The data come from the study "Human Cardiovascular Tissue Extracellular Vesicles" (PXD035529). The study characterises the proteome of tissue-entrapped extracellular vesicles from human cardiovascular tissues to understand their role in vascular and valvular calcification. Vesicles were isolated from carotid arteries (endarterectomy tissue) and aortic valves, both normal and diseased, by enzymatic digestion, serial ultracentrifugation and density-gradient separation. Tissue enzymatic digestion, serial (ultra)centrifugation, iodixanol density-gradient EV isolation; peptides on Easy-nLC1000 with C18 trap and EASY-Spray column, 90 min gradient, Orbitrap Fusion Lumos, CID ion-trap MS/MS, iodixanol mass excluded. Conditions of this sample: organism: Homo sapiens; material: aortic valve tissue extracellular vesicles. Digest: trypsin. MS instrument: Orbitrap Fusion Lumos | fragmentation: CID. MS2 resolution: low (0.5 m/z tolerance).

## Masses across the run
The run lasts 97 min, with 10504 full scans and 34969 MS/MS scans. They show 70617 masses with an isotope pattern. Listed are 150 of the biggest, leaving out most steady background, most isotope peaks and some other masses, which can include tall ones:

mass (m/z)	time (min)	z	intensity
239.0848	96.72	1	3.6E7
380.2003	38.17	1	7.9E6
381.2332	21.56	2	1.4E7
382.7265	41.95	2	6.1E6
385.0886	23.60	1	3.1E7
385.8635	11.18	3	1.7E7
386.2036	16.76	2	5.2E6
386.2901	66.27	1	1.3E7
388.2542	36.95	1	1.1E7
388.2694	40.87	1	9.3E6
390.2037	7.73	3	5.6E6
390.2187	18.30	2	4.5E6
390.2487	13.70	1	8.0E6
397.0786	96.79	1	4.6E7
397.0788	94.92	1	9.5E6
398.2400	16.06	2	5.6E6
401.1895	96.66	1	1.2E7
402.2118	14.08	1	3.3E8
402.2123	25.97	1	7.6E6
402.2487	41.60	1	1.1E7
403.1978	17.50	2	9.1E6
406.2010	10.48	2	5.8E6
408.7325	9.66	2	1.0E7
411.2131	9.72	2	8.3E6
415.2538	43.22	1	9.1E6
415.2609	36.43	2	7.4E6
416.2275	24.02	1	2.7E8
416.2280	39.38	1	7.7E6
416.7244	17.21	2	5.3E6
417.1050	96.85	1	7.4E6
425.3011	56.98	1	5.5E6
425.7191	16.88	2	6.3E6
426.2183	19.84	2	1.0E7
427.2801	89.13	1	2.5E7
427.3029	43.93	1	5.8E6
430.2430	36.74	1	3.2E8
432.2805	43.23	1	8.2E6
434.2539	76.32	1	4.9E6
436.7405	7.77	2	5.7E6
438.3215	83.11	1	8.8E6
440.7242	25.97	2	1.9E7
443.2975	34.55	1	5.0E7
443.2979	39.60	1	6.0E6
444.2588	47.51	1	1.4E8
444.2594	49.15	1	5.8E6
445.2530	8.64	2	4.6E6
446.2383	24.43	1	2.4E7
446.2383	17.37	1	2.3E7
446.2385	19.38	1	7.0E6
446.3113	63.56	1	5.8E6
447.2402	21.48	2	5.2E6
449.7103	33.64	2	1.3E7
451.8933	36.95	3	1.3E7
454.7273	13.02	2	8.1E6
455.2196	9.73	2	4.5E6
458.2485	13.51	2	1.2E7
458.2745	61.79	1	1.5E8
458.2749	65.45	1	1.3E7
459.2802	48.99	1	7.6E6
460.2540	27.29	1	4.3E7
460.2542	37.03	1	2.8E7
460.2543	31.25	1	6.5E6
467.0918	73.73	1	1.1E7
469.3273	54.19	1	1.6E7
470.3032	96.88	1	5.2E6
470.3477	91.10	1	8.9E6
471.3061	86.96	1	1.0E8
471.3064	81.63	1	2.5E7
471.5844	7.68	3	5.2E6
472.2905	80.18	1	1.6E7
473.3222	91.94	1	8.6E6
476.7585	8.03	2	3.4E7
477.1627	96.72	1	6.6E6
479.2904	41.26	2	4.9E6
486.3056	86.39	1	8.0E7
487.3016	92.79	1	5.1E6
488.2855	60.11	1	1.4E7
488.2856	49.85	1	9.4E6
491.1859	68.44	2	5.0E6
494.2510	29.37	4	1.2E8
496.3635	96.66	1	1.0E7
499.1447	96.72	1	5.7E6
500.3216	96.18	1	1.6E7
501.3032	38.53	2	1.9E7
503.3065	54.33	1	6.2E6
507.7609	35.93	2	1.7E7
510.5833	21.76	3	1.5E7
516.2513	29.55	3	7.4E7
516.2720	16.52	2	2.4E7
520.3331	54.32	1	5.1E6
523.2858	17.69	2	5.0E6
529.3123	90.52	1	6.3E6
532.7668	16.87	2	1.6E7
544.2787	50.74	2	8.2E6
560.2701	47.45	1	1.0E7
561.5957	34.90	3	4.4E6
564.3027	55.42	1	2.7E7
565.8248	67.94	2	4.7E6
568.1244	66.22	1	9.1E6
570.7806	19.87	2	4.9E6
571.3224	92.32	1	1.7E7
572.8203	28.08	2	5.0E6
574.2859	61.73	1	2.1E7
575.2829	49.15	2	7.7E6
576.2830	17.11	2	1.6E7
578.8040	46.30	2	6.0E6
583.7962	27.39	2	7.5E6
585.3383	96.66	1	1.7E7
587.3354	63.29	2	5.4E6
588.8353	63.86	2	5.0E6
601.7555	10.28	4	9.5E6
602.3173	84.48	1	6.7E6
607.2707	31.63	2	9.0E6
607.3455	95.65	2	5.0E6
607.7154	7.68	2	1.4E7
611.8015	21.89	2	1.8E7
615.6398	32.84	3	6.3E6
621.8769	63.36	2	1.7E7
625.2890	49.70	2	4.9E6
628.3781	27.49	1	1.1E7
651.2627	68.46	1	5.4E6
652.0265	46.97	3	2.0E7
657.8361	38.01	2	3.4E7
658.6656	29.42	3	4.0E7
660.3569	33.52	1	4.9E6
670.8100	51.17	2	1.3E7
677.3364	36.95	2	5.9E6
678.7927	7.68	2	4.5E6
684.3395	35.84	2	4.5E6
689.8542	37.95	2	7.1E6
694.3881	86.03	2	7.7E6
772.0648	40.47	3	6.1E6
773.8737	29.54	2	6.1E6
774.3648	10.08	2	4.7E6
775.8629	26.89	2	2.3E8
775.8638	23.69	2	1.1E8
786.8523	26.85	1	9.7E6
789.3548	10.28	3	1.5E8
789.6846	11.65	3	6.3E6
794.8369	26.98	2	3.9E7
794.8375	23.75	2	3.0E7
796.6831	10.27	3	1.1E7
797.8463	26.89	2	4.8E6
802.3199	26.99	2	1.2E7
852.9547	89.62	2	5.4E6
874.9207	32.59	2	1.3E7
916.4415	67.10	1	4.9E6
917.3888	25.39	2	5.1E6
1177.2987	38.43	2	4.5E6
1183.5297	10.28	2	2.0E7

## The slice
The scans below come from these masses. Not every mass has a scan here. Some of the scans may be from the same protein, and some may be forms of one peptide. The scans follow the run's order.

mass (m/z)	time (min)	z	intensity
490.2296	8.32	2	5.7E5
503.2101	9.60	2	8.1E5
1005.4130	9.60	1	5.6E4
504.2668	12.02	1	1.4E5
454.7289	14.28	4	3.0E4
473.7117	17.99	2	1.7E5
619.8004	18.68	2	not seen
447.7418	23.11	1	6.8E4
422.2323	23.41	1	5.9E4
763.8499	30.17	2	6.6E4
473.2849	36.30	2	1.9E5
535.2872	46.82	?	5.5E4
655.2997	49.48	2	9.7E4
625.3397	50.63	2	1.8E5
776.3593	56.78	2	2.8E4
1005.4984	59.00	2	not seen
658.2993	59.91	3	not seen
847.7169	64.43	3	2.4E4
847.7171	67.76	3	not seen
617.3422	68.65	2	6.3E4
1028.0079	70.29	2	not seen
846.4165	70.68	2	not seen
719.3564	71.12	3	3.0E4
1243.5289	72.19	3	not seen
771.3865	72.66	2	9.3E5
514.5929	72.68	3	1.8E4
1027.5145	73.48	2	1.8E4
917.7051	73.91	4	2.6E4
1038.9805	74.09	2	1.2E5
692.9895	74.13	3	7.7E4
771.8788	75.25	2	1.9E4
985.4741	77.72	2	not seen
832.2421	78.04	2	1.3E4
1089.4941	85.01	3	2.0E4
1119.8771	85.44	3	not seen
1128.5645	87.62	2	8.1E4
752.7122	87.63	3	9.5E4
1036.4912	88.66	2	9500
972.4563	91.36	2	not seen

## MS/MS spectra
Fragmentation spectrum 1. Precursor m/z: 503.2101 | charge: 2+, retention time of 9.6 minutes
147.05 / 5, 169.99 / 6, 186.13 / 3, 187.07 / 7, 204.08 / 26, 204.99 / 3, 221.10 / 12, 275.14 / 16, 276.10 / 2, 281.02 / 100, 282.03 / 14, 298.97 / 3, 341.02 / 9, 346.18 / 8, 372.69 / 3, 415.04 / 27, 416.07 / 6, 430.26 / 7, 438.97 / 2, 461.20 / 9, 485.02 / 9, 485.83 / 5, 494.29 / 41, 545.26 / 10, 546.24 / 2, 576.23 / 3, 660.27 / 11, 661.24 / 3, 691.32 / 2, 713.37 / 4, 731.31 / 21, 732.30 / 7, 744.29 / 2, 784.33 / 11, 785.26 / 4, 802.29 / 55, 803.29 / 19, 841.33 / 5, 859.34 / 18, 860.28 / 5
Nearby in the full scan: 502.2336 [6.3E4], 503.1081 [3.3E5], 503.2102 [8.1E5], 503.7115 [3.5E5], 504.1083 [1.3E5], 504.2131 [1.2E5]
Possible identities:
1. LSGGDDDAAGQ, 99%
Source protein: Annexin A6 (ANXA6, P08133)
Fragment ions: y1 = 147.05; y2-18 = 186.13; y2-17 = 187.07; y2 = 204.08; y3 = 275.14; y4 = 346.18; b5 = 430.26; y5 = 461.20; precursor-18^2 = 494.29; b6 = 545.26; b6 13C = 546.24; y6 = 576.23; b7 = 660.27; b7 13C = 661.24; y7 = 691.32; b8-18 = 713.37; b8 = 731.31; b8 13C = 732.30; b9-18 = 784.33; b9-18 13C = 785.26; b9 = 802.29; b9 13C = 803.29; b10-18 = 841.33; b10 = 859.34; b10 13C = 860.28

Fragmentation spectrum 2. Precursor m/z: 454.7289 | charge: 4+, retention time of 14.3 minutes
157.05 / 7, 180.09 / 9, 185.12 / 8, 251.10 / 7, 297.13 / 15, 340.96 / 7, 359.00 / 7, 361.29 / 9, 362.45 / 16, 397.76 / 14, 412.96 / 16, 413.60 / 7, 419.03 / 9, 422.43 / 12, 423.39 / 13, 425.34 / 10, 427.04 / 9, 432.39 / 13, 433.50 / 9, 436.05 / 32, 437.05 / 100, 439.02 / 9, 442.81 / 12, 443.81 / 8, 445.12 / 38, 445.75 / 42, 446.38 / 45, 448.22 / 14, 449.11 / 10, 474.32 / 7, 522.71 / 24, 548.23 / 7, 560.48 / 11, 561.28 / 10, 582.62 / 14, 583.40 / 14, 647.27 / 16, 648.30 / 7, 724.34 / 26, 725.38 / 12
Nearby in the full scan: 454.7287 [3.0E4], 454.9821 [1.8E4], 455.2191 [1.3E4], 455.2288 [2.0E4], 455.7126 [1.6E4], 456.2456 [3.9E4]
Possible identities:
1. DGVPGGPGETGKNGGFGRR picked at isotope +1, 35%
Source protein: Collagen alpha-3(VI) chain (COL6A3, P12111), if the peptide is right
Fragment ions: y1-18 = 157.05; b4^2 = 185.12; b10-18^2 = 425.34; y13^3 = 445.12; y8^2 = 446.38; y15^2 = 724.34

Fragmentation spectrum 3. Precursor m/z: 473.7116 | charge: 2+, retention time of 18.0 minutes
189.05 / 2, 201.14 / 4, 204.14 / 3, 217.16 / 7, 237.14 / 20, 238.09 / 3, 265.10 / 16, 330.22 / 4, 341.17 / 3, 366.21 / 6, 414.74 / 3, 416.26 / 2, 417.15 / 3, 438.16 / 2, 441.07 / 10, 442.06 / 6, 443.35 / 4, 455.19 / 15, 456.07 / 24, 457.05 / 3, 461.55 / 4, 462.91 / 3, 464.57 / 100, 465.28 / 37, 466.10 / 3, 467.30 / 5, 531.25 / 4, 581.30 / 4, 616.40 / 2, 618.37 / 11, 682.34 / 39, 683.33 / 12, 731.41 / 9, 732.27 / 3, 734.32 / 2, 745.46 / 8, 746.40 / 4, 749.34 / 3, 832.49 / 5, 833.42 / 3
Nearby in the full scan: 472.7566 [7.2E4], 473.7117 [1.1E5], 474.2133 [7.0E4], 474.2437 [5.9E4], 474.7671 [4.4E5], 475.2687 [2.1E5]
Possible identities:
1. TYTFDDGK, 90%
Source protein: Collagenase ColH (colH, Q46085, Hathewaya histolytica)
Fragment ions: y2 = 204.14; a2 = 237.14; b2 = 265.10; b3 = 366.21; y4-18 = 416.26; y4-17 = 417.15; precursor-18^2 = 464.57; y5 = 581.30; y6 = 682.34; y6 13C = 683.33

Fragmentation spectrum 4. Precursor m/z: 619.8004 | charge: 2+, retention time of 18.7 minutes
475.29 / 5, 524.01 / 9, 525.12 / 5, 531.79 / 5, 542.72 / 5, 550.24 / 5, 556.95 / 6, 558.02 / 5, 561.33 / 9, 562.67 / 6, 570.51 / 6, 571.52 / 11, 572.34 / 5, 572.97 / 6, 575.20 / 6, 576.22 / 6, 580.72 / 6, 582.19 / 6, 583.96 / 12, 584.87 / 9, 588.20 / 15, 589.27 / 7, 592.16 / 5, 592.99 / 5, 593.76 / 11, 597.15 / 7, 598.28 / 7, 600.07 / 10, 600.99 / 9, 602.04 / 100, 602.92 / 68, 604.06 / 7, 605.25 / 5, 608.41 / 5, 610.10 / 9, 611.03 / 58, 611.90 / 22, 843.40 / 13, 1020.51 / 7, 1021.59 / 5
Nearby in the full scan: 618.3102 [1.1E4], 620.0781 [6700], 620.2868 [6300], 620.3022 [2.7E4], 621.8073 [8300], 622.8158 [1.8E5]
Possible identities:
1. AM[+15.9949]DTDTLTQVK, 99%
Source protein: Plexin-D1 (PLXND1, Q9Y4D7)
Fragment ions: y4 = 475.29; b5 = 550.24; y5-18 = 570.51; y5 = 588.20; y5 13C = 589.27; precursor-18^2 = 611.03; y9 = 1020.51; y9 13C = 1021.59

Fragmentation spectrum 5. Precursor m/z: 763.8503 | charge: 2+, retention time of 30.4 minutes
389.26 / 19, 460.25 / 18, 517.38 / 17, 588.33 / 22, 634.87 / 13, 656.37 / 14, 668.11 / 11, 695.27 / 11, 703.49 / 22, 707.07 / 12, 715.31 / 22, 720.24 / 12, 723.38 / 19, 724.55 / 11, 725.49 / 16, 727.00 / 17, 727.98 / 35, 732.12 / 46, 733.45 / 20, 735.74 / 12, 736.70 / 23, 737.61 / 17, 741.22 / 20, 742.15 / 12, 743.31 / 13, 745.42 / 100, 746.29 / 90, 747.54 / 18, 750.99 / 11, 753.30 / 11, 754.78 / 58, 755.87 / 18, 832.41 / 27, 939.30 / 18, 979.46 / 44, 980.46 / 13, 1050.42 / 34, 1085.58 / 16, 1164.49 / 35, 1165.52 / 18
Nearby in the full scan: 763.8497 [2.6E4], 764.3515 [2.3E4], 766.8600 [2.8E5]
Possible identities:
1. ASGFNAM[+15.9949]EDAQTLR, 99%
Source protein: Annexin A4 (ANXA4, P09525)
Fragment ions: y3 = 389.26; b5-17 = 460.25; y4 = 517.38; y5 = 588.33; y11^2 = 656.37; b7 = 695.27; y6 = 703.49; precursor-18^2 = 754.78; y7 = 832.41; b9 = 939.30; y8 = 979.46; y8 13C = 980.46; y9 = 1050.42; y10 = 1164.49; y10 13C = 1165.52

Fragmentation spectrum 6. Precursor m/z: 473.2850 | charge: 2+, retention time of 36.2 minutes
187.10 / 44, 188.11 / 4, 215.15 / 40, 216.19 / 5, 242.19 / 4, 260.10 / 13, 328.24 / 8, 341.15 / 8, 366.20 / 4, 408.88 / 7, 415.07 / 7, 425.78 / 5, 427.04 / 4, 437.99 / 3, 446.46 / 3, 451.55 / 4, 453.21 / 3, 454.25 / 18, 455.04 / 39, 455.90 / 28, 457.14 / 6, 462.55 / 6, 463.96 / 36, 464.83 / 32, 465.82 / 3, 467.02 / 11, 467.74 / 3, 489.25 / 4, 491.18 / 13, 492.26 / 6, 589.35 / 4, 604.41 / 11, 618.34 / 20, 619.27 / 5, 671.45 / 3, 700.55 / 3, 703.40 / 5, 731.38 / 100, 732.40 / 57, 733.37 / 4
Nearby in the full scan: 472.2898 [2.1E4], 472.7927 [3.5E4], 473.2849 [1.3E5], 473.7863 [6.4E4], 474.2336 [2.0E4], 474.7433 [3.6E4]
Possible identities:
1. TLLETLQK, 60%
Source protein: Prenylcysteine oxidase 1 (PCYOX1, Q9UHG3), if the peptide is right
Fragment ions: a2 = 187.10; b2 = 215.15; b3 = 328.24; y6^2 = 366.20; precursor-18^2 = 463.96; y4 = 489.25; y5 = 618.34; y5 13C = 619.27; b6 = 671.45; y6 = 731.38; y6 13C = 732.40

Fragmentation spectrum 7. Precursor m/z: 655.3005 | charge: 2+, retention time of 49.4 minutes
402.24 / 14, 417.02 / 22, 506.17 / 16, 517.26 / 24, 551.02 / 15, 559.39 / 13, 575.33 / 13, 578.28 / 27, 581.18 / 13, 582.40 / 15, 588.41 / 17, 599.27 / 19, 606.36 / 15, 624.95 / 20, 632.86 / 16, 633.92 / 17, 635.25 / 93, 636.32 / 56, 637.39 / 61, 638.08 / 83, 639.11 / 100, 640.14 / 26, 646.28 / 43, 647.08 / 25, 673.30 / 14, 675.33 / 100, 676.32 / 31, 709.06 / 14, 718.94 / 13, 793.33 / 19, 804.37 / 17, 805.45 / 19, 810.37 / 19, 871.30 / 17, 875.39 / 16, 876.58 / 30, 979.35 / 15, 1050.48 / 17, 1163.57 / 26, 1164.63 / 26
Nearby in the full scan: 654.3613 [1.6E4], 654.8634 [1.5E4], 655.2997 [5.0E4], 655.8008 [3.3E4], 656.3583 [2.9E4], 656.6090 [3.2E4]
Possible identities:
1. GTEFAESADAALQ, 99%
Source protein: Glycophorin-C (GYPC, P04921)
Fragment ions: y4 = 402.24; b5 = 506.17; y5 = 517.26; y6 = 588.41; b6 = 635.25; precursor-18^2 = 646.28; y7 = 675.33; y7 13C = 676.32; b8 = 793.33; y8 = 804.37; y9 = 875.39; b10 = 979.35; b11 = 1050.48; b12 = 1163.57

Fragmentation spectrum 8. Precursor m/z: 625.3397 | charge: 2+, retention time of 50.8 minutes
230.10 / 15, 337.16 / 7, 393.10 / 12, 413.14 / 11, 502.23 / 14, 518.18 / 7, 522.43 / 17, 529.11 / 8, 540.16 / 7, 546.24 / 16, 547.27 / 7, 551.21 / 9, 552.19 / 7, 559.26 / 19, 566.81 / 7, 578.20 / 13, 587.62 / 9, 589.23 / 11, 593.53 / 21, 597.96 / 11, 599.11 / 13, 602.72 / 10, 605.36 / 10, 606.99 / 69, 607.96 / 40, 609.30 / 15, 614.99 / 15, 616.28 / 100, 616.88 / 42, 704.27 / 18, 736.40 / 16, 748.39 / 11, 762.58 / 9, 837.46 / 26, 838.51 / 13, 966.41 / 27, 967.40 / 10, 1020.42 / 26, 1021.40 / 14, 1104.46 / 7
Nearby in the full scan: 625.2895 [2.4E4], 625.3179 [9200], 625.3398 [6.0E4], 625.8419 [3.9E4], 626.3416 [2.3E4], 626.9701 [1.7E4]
Possible identities:
1. IGIETLTEVM[+15.9949]K, 99%
Source protein: Collagenase ColH (colH, Q46085, Hathewaya histolytica)
Fragment ions: y3 = 393.10; b4 = 413.14; y4 = 522.43; y9^2 = 540.16; y5-18 = 605.36; b6-18 = 609.30; precursor-18^2 = 616.28; y6 = 736.40; y7 = 837.46; y7 13C = 838.51; y8 = 966.41; y8 13C = 967.40

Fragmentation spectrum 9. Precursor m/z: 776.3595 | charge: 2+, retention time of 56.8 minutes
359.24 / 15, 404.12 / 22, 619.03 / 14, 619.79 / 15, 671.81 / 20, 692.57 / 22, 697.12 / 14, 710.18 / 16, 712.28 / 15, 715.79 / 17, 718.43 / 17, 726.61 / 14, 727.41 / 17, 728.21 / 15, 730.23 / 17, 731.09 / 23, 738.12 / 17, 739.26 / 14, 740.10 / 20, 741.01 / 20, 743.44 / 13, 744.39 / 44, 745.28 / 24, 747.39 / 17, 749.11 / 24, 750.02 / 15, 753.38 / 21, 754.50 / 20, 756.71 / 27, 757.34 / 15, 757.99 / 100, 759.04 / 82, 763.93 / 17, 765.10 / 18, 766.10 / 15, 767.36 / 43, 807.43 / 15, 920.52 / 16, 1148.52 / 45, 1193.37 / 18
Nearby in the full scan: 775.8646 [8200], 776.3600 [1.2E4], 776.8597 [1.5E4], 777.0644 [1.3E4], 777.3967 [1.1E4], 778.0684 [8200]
Possible identities:
1. AM[+15.9949]GN[+0.9840]LQIDFADPSR, 30%
2. AM[+15.9949]GNLQ[+0.9840]IDFADPSR, 5%
Too few site-determining ions to place the modification firmly.
Source protein: Guanine nucleotide-binding protein G(i) subunit alpha-2 (GNAI2, P04899), if the peptide is right
Fragment ions (top candidate): y3 = 359.24; y7^2 = 404.12; b7-18 = 727.41; y13^2 = 741.01; precursor-18^2 = 767.36; y7 = 807.43; y8 = 920.52; b11 = 1193.37

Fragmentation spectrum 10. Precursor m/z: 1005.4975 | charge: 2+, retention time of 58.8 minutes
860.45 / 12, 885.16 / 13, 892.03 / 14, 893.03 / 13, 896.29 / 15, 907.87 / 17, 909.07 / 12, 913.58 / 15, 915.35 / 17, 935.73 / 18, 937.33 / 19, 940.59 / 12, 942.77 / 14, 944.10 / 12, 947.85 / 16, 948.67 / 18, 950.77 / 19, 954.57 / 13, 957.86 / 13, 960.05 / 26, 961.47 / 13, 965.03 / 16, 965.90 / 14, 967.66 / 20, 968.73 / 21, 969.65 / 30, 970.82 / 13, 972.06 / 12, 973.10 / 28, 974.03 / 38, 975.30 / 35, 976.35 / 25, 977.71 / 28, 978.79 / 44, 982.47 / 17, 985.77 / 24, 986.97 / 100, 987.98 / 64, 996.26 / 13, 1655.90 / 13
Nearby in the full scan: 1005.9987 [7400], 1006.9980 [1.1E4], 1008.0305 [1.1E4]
Possible identities:
1. LGIANAQM[+15.9949]DFQVEVTTEK, 60%
Source protein: Inter-alpha-trypsin inhibitor heavy chain H3 (ITIH3, Q06033), if the peptide is right
Fragment ions: y14 = 1655.90

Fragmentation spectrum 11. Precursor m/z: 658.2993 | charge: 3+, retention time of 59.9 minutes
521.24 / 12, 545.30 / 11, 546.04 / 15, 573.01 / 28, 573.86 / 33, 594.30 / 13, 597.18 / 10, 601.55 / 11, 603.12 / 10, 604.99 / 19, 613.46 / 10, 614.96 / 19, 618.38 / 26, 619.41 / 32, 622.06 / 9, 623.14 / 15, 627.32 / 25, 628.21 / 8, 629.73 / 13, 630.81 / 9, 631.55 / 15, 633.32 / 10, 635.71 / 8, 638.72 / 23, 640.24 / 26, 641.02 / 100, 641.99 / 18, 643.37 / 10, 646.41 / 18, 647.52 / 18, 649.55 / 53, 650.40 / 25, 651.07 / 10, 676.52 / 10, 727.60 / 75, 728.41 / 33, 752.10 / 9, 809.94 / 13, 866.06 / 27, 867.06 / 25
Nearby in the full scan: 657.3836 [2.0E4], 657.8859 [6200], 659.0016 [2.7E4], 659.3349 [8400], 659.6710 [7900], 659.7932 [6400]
Possible identities:
1. ESPGVGGGSGDEASAATPPSSR, 60%
Source protein: Zinc finger and BTB domain-containing protein 22 (ZBTB22, O15209), if the peptide is right
Fragment ions: b14^2 = 594.30; b15^2 = 629.73

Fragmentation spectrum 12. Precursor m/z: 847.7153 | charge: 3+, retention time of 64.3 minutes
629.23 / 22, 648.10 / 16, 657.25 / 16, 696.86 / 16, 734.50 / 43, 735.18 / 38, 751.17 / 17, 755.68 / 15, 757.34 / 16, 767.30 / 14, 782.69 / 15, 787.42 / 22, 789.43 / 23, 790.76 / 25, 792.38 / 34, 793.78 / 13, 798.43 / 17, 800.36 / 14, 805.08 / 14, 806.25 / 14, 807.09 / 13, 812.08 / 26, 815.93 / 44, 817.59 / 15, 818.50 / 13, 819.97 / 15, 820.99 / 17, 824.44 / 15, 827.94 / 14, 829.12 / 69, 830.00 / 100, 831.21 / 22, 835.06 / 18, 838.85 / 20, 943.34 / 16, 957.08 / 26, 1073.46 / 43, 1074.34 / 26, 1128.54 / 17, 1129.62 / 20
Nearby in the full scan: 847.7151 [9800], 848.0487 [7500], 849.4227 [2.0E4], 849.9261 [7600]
Possible identities:
1. GSIHDFPGFDPN[+0.9840]QDAEALYTAM[+15.9949]K, 45%
2. GSIHDFPGFDPNQ[+0.9840]DAEALYTAM[+15.9949]K, 30%
Too few site-determining ions to place the modification firmly.
Source protein: Annexin A6 (ANXA6, P08133), if the peptide is right
Fragment ions (top candidate): y5 = 629.23; b6 = 657.25; y13^2 = 735.18; y14^2 = 792.38; b15^2 = 800.36; y22^3 = 829.12; b18^2 = 957.08; b10 = 1073.46; b10 13C = 1074.34; y10 = 1128.54

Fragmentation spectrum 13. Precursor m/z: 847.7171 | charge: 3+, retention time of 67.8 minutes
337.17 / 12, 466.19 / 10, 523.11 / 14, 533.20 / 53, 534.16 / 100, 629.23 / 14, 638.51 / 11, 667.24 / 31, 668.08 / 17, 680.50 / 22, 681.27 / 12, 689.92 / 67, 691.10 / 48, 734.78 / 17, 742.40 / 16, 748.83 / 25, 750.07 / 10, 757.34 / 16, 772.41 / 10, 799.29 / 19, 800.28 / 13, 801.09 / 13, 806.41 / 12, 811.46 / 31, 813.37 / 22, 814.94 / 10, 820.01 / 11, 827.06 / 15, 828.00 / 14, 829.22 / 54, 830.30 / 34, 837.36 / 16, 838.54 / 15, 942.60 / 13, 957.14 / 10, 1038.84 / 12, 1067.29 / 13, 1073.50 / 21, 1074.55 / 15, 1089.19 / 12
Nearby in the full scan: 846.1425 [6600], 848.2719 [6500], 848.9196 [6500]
Possible identities:
1. GSIHDFPGFDPN[+0.9840]QDAEALYTAM[+15.9949]K, 55%
2. GSIHDFPGFDPNQ[+0.9840]DAEALYTAM[+15.9949]K, 25%
Too few site-determining ions to place the modification firmly.
Source protein: Annexin A6 (ANXA6, P08133), if the peptide is right
Fragment ions (top candidate): y4 = 466.19; y5 = 629.23; y13^2 = 734.78; y6 = 742.40; b8 = 811.46; y7 = 813.37; y8 = 942.60; b18^2 = 957.14; b19^2 = 1038.84; b10 = 1073.50; b10 13C = 1074.55; b20^2 = 1089.19

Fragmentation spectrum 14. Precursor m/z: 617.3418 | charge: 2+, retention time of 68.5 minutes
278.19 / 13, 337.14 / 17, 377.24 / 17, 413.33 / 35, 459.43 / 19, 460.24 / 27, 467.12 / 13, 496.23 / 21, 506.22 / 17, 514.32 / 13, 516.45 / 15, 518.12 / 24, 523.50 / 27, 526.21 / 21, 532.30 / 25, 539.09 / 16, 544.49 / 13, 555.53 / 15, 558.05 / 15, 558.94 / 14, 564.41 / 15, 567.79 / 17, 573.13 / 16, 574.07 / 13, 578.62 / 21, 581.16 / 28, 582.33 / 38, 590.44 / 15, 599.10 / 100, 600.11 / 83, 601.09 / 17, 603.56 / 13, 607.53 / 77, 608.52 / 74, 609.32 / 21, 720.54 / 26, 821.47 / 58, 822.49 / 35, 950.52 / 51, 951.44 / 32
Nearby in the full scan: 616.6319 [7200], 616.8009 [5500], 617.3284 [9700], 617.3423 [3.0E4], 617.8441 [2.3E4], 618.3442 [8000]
Relative to scan 8, this peptide measures about 16.00 Da lighter. Shared peaks include that scan's b4. Shifted by that mass: that scan's y3 to 377.24, y4 to 506.22, y6 to 720.54, y7 to 821.47, y8 to 950.52.
Possible identities:
1. IGIETLTEVMK, 99%
Source protein: Collagenase ColH (colH, Q46085, Hathewaya histolytica)
Fragment ions: y2 = 278.19; y3 = 377.24; b4 = 413.33; b5-18 = 496.23; y4 = 506.22; b5 = 514.32; y9^2 = 532.30; y5 = 607.53; y6 = 720.54; y7 = 821.47; y7 13C = 822.49; y8 = 950.52; y8 13C = 951.44

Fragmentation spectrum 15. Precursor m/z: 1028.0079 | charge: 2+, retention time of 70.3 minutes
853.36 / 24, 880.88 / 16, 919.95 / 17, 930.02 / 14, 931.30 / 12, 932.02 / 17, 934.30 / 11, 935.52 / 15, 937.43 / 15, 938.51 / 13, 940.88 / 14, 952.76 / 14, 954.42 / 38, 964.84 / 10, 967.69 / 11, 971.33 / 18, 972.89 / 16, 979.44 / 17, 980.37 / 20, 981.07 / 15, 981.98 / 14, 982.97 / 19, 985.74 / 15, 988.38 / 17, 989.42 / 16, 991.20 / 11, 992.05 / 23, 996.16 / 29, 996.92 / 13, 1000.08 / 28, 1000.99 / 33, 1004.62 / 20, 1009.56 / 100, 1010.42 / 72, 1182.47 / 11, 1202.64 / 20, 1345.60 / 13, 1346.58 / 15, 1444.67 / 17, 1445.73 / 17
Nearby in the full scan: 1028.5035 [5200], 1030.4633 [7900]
Possible identities:
1. GAQAAIVVYDITN[+0.9840]EESFAR, 55%
Source protein: Ras-related protein Rab-5A (RAB5A, P20339), if the peptide is right
Fragment ions: y7 = 853.36; y8-17 = 937.43; y8 = 954.42; y10 = 1182.47; b12 = 1202.64; y11 = 1345.60; y12 = 1444.67; y12 13C = 1445.73

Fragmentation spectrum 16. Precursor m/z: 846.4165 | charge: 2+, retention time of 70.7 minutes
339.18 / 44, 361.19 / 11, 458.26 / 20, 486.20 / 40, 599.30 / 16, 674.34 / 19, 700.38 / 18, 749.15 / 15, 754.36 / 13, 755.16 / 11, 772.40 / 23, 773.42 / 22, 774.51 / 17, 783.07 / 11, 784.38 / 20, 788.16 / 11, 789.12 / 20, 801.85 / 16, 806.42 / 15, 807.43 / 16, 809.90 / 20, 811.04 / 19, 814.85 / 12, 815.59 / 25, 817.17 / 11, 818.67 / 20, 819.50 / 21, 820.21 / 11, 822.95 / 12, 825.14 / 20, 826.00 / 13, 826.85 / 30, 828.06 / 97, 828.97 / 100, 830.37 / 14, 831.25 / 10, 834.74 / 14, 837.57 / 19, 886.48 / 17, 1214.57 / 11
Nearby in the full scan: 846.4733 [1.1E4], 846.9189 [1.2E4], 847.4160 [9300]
Possible identities:
1. GFGTDEQAIVDVVAN[+0.9840]R, 80%
Source protein: Annexin A7 (ANXA7, P20073), if the peptide is right
Fragment ions: y3 = 361.19; y6 = 674.34; b8 = 806.42; precursor-18^2 = 837.57; y8 = 886.48; y11 or b12-18 = 1214.57

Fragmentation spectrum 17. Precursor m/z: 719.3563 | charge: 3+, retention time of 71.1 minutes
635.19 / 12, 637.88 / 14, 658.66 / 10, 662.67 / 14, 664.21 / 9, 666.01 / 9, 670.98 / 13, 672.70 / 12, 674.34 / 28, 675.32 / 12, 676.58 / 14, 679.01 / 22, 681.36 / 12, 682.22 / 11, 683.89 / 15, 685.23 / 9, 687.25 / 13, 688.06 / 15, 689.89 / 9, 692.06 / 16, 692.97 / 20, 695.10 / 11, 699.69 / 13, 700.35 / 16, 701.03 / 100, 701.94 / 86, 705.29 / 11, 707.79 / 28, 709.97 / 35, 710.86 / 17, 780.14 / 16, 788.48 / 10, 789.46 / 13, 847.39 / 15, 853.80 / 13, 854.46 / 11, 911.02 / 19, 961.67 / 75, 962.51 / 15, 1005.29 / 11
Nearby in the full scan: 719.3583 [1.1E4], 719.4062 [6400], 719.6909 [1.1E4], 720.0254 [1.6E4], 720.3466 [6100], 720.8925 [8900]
Possible identities:
1. M[+15.9949]SSEQSAPGASPRAPRPGTQK, 90%
Source protein: Leucine-rich repeat-containing protein 71 (LRRC71, Q8N4P6)
Fragment ions: y16^2 = 789.46; y8 = 854.46; y19^2 = 961.67; y20^2 or b20^2 = 1005.29

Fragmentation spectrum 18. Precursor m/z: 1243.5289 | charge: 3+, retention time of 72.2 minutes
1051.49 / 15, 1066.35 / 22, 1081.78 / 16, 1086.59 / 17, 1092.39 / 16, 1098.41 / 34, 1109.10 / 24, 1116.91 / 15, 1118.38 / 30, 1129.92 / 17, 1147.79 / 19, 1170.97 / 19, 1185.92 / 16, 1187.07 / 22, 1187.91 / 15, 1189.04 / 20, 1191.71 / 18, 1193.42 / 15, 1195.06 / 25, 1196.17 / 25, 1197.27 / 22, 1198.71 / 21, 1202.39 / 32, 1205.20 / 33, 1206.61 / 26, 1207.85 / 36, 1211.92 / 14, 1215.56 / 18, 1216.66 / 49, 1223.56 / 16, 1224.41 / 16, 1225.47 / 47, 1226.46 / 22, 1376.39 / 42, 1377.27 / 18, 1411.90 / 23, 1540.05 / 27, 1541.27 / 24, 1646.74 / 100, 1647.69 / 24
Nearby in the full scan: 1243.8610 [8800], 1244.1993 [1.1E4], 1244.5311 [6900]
Possible identities:
1. GTYDPDGSIAGYQWDFGDGSDFSSEQN[+0.9840]PSHVYTK, 30%
2. GTYDPDGSIAGYQWDFGDGSDFSSEQ[+0.9840]NPSHVYTK, 15%
3. GTYDPDGSIAGYQWDFGDGSDFSSEQNPSHVYTK picked at isotope +1, 5%
Source protein: Collagenase ColH (colH, Q46085, Hathewaya histolytica), if the peptide is right
Fragment ions (top candidate): y30^3 = 1098.41; y21^2 = 1202.39; y24^2 = 1376.39; y30^2 = 1646.74

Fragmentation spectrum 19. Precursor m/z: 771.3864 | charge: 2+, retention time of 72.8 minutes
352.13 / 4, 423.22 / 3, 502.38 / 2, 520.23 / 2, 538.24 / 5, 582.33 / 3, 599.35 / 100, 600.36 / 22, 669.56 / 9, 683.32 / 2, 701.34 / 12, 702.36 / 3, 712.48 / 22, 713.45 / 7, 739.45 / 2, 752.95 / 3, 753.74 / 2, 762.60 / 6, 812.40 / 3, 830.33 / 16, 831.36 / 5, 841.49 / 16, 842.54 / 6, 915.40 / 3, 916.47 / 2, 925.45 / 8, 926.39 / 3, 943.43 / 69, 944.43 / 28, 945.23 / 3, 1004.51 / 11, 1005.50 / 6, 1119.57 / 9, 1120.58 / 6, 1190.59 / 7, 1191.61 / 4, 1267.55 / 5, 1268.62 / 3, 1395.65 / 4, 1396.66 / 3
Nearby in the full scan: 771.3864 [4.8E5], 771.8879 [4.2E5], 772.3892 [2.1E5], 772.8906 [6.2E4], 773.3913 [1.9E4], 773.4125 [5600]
Possible identities:
1. GFFADYEIPNLQK, 99%
Source protein: ADP-ribosyl cyclase/cyclic ADP-ribose hydrolase 2 (BST1, Q10588)
Fragment ions: b3 = 352.13; b4 = 423.22; y4 = 502.38; b5-18 = 520.23; b5 = 538.24; y5-17 = 582.33; y5 = 599.35; y5 13C = 600.36; y11^2 = 669.56; b6-18 = 683.32; b6 = 701.34; b6 13C = 702.36; y6 = 712.48; y6 13C = 713.45; precursor-18^2 = 762.60; b7-18 = 812.40; b7 = 830.33; b7 13C = 831.36; y7 = 841.49; y7 13C = 842.54; a8 = 915.40; b8-18 = 925.45; b8-18 13C = 926.39; b8 = 943.43; b8 13C = 944.43; y8 = 1004.51; y8 13C = 1005.50; y9 = 1119.57; y9 13C = 1120.58; y10 = 1190.59; y10 13C = 1191.61; b11 = 1267.55; b11 13C = 1268.62; b12 = 1395.65; b12 13C = 1396.66

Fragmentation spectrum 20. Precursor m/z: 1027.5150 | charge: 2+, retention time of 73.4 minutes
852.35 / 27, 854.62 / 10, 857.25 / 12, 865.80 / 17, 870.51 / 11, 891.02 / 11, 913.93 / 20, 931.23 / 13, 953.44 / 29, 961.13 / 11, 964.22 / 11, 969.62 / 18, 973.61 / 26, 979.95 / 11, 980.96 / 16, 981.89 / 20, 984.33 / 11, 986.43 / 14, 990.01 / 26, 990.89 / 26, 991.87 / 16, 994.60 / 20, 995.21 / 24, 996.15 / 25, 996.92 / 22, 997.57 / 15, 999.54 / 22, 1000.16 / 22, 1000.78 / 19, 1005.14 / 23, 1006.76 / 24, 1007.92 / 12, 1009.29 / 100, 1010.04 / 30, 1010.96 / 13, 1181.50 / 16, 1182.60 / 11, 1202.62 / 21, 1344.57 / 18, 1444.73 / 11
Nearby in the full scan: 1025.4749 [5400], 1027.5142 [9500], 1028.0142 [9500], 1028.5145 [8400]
Possible identities:
1. GAQAAIVVYDITNEESFAR, 60%
Source protein: Ras-related protein Rab-5A (RAB5A, P20339), if the peptide is right
Fragment ions: y7 = 852.35; y8 = 953.44; y10 = 1181.50; y10 13C = 1182.60; b12 = 1202.62; y11 = 1344.57

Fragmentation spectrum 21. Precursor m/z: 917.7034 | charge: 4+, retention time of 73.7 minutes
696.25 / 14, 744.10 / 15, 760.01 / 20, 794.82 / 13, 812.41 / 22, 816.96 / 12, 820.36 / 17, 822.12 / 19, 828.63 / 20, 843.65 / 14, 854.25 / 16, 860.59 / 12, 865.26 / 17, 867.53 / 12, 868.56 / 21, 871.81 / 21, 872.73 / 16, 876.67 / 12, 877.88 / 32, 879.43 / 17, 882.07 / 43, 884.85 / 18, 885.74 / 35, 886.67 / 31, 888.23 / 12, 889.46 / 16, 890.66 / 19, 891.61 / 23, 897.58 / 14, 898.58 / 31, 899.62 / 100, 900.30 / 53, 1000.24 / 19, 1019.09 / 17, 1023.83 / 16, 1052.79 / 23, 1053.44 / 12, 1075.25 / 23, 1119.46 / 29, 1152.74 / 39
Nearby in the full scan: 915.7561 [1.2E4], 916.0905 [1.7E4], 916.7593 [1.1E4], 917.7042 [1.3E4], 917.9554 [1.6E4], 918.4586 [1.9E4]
Possible identities:
1. VLVSLSAGGRDEGNYLDDALVRQDAQDLYEAGEK picked at isotope +1, 55%
Source protein: Annexin A4 (ANXA4, P09525), if the peptide is right
Fragment ions: y6 = 696.25; b15^2 = 760.01; b20^2 or y28^3 = 1023.83; y19^2 = 1075.25

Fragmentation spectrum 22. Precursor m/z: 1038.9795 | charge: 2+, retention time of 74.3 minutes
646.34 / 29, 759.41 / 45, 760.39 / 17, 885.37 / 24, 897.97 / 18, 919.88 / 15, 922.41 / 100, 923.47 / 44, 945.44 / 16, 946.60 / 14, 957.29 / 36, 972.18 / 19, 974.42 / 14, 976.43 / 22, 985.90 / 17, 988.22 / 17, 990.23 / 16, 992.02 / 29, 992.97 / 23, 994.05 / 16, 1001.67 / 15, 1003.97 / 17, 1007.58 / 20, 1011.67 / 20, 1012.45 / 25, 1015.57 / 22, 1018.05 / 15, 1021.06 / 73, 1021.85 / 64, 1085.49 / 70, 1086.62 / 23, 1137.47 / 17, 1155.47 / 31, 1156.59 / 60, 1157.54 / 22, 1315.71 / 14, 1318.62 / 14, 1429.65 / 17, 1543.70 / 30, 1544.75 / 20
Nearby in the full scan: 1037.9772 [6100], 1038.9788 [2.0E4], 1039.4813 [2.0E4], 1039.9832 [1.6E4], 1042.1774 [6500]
Possible identities:
1. EYQLNDSAAYYLNDLER, 99%
Source protein: Guanine nucleotide-binding protein G(i) subunit alpha-2 (GNAI2, P04899)
Fragment ions: y5 = 646.34; y6 = 759.41; y6 13C = 760.39; y7 = 922.41; y7 13C = 923.47; b9-18 or y16^2 = 974.42; y8 = 1085.49; y8 13C = 1086.62; b10-18 = 1137.47; b10 = 1155.47; y9 = 1156.59; y9 13C = 1157.54; b11 = 1318.62; y12 = 1429.65; y13 = 1543.70; y13 13C = 1544.75

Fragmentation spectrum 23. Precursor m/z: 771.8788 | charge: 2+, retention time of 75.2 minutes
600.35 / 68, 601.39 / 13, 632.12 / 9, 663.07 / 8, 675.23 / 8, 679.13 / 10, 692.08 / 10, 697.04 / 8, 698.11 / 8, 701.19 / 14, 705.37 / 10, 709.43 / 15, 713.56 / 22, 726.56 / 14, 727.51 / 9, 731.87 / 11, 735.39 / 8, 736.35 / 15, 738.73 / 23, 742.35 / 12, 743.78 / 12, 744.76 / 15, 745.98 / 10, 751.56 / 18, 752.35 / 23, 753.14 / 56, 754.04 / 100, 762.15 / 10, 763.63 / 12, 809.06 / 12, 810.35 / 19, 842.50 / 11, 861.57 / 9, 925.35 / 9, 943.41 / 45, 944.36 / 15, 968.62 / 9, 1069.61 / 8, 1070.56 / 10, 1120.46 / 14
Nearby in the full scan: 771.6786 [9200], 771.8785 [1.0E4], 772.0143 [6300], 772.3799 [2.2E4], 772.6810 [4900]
Possible identities:
1. GFFADYEIPN[+0.9840]LQK, 35%
2. GFFADYEIPNLQ[+0.9840]K, 25%
Too few site-determining ions to place the modification firmly.
Source protein: ADP-ribosyl cyclase/cyclic ADP-ribose hydrolase 2 (BST1, Q10588), if the peptide is right
Fragment ions (top candidate): y5 = 600.35; y5 13C = 601.39; b6 = 701.19; y6 = 713.56; y7 = 842.50; b8-18 = 925.35; b8 = 943.41; b8 13C = 944.36; y9 = 1120.46

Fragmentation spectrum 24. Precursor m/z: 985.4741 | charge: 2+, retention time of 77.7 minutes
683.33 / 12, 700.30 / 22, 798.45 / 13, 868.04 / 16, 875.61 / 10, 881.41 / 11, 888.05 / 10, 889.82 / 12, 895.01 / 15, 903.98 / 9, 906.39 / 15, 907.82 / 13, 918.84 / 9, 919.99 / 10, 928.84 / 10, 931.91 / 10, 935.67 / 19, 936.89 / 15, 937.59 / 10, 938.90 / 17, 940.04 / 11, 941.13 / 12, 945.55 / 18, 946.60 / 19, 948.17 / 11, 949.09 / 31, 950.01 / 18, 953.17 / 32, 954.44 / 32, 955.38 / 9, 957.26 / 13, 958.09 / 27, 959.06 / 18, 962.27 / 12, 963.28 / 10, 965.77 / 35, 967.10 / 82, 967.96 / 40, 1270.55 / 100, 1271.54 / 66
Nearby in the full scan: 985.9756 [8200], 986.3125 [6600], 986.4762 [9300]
Possible identities:
1. TEIENLPDLFQYSSDAK, 60%
Source protein: Collagenase ColH (colH, Q46085, Hathewaya histolytica), if the peptide is right
Fragment ions: b6-17 = 683.33; b6 = 700.30; y7 = 798.45; y8 = 945.55; y11 = 1270.55; y11 13C = 1271.54

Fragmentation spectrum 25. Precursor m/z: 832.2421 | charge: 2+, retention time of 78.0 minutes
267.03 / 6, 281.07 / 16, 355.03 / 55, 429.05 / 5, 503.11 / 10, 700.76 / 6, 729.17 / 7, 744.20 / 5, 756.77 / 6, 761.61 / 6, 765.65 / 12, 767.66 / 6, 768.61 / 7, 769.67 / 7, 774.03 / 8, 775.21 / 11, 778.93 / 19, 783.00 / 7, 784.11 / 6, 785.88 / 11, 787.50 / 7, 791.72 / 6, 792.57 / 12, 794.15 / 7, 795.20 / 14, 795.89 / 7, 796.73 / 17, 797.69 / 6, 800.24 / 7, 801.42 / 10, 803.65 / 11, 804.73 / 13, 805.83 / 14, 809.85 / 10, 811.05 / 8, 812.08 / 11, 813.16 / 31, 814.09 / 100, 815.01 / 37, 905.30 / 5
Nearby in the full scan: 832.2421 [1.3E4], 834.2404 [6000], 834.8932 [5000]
Possible identities: unidentified

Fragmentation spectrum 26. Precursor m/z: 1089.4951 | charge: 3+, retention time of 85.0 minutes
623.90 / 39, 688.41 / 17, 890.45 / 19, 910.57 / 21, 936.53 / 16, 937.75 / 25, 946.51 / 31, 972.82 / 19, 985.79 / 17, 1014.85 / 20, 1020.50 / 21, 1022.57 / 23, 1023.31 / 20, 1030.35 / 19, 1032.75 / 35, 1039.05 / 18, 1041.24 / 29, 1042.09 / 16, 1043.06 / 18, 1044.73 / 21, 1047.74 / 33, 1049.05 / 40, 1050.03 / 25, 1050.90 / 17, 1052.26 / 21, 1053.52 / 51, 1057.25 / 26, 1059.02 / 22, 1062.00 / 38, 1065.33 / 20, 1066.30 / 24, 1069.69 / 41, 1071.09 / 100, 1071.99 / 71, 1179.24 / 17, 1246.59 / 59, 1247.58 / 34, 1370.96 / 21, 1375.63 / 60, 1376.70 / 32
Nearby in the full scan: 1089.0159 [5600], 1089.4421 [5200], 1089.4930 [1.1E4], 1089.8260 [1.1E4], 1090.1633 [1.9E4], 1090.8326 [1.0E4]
Possible identities:
1. LNSVLYGYDTNNGGM[+15.9949]YIEPEGTFFTYER, 60%
Source protein: Collagenase ColH (colH, Q46085, Hathewaya histolytica), if the peptide is right
Fragment ions: y10^2 = 623.90; y11^2 = 688.41; b8 = 910.57; b17^2 = 946.51; y8 = 1020.50; y18^2 = 1071.09; y20^2 = 1179.24; y10 = 1246.59; y10 13C = 1247.58; y23^2 = 1370.96; y11 = 1375.63; y11 13C = 1376.70

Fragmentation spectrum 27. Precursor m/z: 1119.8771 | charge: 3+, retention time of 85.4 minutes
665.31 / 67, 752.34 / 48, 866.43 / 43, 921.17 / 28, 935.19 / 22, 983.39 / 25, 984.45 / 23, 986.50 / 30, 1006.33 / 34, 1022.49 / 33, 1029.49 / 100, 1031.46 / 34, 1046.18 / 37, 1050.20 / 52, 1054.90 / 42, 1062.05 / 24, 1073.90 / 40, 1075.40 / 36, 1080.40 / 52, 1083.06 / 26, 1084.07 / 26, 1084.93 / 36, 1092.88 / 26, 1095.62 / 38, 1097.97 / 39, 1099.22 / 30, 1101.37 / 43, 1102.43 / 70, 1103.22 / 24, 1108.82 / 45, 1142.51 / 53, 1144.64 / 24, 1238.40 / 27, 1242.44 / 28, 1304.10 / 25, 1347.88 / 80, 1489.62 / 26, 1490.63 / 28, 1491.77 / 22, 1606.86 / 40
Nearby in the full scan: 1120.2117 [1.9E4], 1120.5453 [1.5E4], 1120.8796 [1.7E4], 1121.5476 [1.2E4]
Possible identities:
1. VYGIDKPLEEGNPDDILTM[+15.9949]VIYNSPEEYK, 90%
Source protein: Collagenase ColH (colH, Q46085, Hathewaya histolytica)
Fragment ions: y5 = 665.31; y6 = 752.34; y7 = 866.43; b17^2 = 935.19; y8 = 1029.49; b20^2 = 1108.82; y9 = 1142.51; b10 = 1144.64; b23^2 = 1304.10; y12 = 1489.62; y12 13C = 1490.63

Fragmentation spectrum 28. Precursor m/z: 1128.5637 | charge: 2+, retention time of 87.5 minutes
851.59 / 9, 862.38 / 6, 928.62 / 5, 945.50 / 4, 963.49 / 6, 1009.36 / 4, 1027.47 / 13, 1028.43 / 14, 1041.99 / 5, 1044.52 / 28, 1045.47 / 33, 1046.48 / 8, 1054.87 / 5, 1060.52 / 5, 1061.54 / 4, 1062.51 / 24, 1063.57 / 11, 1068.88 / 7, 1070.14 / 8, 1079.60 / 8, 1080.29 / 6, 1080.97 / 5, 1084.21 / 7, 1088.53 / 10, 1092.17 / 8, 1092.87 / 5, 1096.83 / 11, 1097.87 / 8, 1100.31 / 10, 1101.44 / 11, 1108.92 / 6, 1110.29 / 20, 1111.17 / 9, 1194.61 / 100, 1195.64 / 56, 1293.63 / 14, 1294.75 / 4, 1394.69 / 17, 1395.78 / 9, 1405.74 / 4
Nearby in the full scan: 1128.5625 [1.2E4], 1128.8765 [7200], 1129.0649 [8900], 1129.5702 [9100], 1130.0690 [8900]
Possible identities:
1. IDNYENLTVPFVADDYLVR, 90%
Source protein: Collagenase ColH (colH, Q46085, Hathewaya histolytica)
Fragment ions: y7 = 851.59; b7 = 862.38; b8-18 = 945.50; b8 = 963.49; b9-18 = 1044.52; b9-17 = 1045.47; b9-17 13C = 1046.48; b9 = 1062.51; b9 13C = 1063.57; y9-18 = 1079.60; y10 = 1194.61; y10 13C = 1195.64; y11 = 1293.63; y11 13C = 1294.75; y12 = 1394.69; y12 13C = 1395.78; b12 = 1405.74

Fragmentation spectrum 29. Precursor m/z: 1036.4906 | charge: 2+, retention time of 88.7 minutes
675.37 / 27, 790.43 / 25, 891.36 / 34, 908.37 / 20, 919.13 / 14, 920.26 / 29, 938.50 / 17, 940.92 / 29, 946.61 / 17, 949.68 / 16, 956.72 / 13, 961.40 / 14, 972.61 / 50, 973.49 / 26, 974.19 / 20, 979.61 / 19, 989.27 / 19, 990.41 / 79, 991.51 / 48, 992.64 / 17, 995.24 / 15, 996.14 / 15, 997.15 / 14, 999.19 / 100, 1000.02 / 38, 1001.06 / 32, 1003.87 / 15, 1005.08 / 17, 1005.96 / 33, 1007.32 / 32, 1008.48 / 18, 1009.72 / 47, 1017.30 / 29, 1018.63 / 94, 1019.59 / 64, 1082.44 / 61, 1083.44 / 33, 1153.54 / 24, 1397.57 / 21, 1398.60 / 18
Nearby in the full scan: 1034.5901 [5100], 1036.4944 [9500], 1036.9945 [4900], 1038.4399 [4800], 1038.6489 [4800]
Possible identities:
1. FVSEIVDTVYEDGDSIQVG, 90%
Source protein: Collagen alpha-3(VI) chain (COL6A3, P12111)
Fragment ions: b6 or y7 = 675.37; b7 or y8 = 790.43; b8 = 891.36; y9 = 919.13; b9 = 990.41; b9 13C = 991.51; y10 = 1082.44; y10 13C = 1083.44; b10 = 1153.54; y13 or b12 = 1397.57

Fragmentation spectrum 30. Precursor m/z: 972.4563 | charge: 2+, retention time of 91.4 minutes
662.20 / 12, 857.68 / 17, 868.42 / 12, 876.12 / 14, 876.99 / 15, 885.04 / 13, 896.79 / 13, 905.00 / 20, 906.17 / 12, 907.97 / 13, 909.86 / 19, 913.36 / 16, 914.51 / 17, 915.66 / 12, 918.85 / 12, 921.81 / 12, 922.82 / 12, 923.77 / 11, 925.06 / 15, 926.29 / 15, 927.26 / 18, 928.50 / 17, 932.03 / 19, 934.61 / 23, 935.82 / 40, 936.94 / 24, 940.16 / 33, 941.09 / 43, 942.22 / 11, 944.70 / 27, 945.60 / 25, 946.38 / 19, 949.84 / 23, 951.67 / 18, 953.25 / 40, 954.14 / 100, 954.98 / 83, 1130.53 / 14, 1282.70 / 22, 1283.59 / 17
Possible identities: no confident match

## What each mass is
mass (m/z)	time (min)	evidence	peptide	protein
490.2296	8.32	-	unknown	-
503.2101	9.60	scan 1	LSGGDDDAAGQ	ANXA6
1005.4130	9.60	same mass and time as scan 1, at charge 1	LSGGDDDAAGQ	ANXA6
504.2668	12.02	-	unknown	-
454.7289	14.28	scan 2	DGVPGGPGETGKNGGFGRR picked at isotope +1 (only a guess)	COL6A3, if the peptide is right
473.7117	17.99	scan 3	TYTFDDGK	colH
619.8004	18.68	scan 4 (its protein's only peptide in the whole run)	AM[+15.9949]DTDTLTQVK	PLXND1 (rests on one peptide)
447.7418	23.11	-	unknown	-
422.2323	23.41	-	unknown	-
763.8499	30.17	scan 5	ASGFNAM[+15.9949]EDAQTLR	ANXA4
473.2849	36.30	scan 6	TLLETLQK (uncertain)	PCYOX1, if the peptide is right
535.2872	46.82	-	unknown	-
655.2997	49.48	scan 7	GTEFAESADAALQ	GYPC
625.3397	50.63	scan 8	IGIETLTEVM[+15.9949]K	colH
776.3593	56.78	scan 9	AM[+15.9949]GN[+0.9840]LQIDFADPSR (only a guess)	GNAI2, if the peptide is right
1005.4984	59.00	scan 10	LGIANAQM[+15.9949]DFQVEVTTEK (uncertain)	ITIH3, if the peptide is right
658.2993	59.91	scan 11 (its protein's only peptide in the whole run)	ESPGVGGGSGDEASAATPPSSR (uncertain)	ZBTB22, if the peptide is right (rests on one peptide)
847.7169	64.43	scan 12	GSIHDFPGFDPN[+0.9840]QDAEALYTAM[+15.9949]K (only a guess)	ANXA6, if the peptide is right
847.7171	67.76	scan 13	GSIHDFPGFDPN[+0.9840]QDAEALYTAM[+15.9949]K (uncertain)	ANXA6, if the peptide is right
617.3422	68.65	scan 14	IGIETLTEVMK	colH
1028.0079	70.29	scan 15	GAQAAIVVYDITN[+0.9840]EESFAR (uncertain)	RAB5A, if the peptide is right
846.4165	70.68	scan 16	GFGTDEQAIVDVVAN[+0.9840]R (uncertain)	ANXA7, if the peptide is right
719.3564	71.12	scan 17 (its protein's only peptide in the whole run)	M[+15.9949]SSEQSAPGASPRAPRPGTQK	LRRC71 (rests on one peptide)
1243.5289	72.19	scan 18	GTYDPDGSIAGYQWDFGDGSDFSSEQN[+0.9840]PSHVYTK (only a guess)	colH, if the peptide is right
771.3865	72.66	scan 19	GFFADYEIPNLQK	BST1
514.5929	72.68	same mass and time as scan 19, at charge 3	GFFADYEIPNLQK	BST1
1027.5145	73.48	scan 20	GAQAAIVVYDITNEESFAR (uncertain)	RAB5A, if the peptide is right
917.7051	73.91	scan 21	VLVSLSAGGRDEGNYLDDALVRQDAQDLYEAGEK picked at isotope +1 (uncertain)	ANXA4, if the peptide is right
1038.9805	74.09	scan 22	EYQLNDSAAYYLNDLER	GNAI2
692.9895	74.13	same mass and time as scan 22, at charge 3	EYQLNDSAAYYLNDLER	GNAI2
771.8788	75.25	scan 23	GFFADYEIPN[+0.9840]LQK (only a guess)	BST1, if the peptide is right
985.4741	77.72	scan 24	TEIENLPDLFQYSSDAK (uncertain)	colH, if the peptide is right
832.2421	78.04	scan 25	unknown	-
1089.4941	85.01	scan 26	LNSVLYGYDTNNGGM[+15.9949]YIEPEGTFFTYER (uncertain)	colH, if the peptide is right
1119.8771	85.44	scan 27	VYGIDKPLEEGNPDDILTM[+15.9949]VIYNSPEEYK	colH
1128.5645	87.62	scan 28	IDNYENLTVPFVADDYLVR	colH
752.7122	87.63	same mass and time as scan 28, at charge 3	IDNYENLTVPFVADDYLVR	colH
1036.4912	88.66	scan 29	FVSEIVDTVYEDGDSIQVG	COL6A3
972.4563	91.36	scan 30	unknown	-

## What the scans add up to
- Scans 3, 8, 14, 27 and 28: 4 peptides of Collagenase ColH (colH, Q46085, Hathewaya histolytica). These scans cover residues 289-299, 346-353, 384-412 and 596-614 of its 1021 residues. Scans 18, 24 and 26 may belong here too.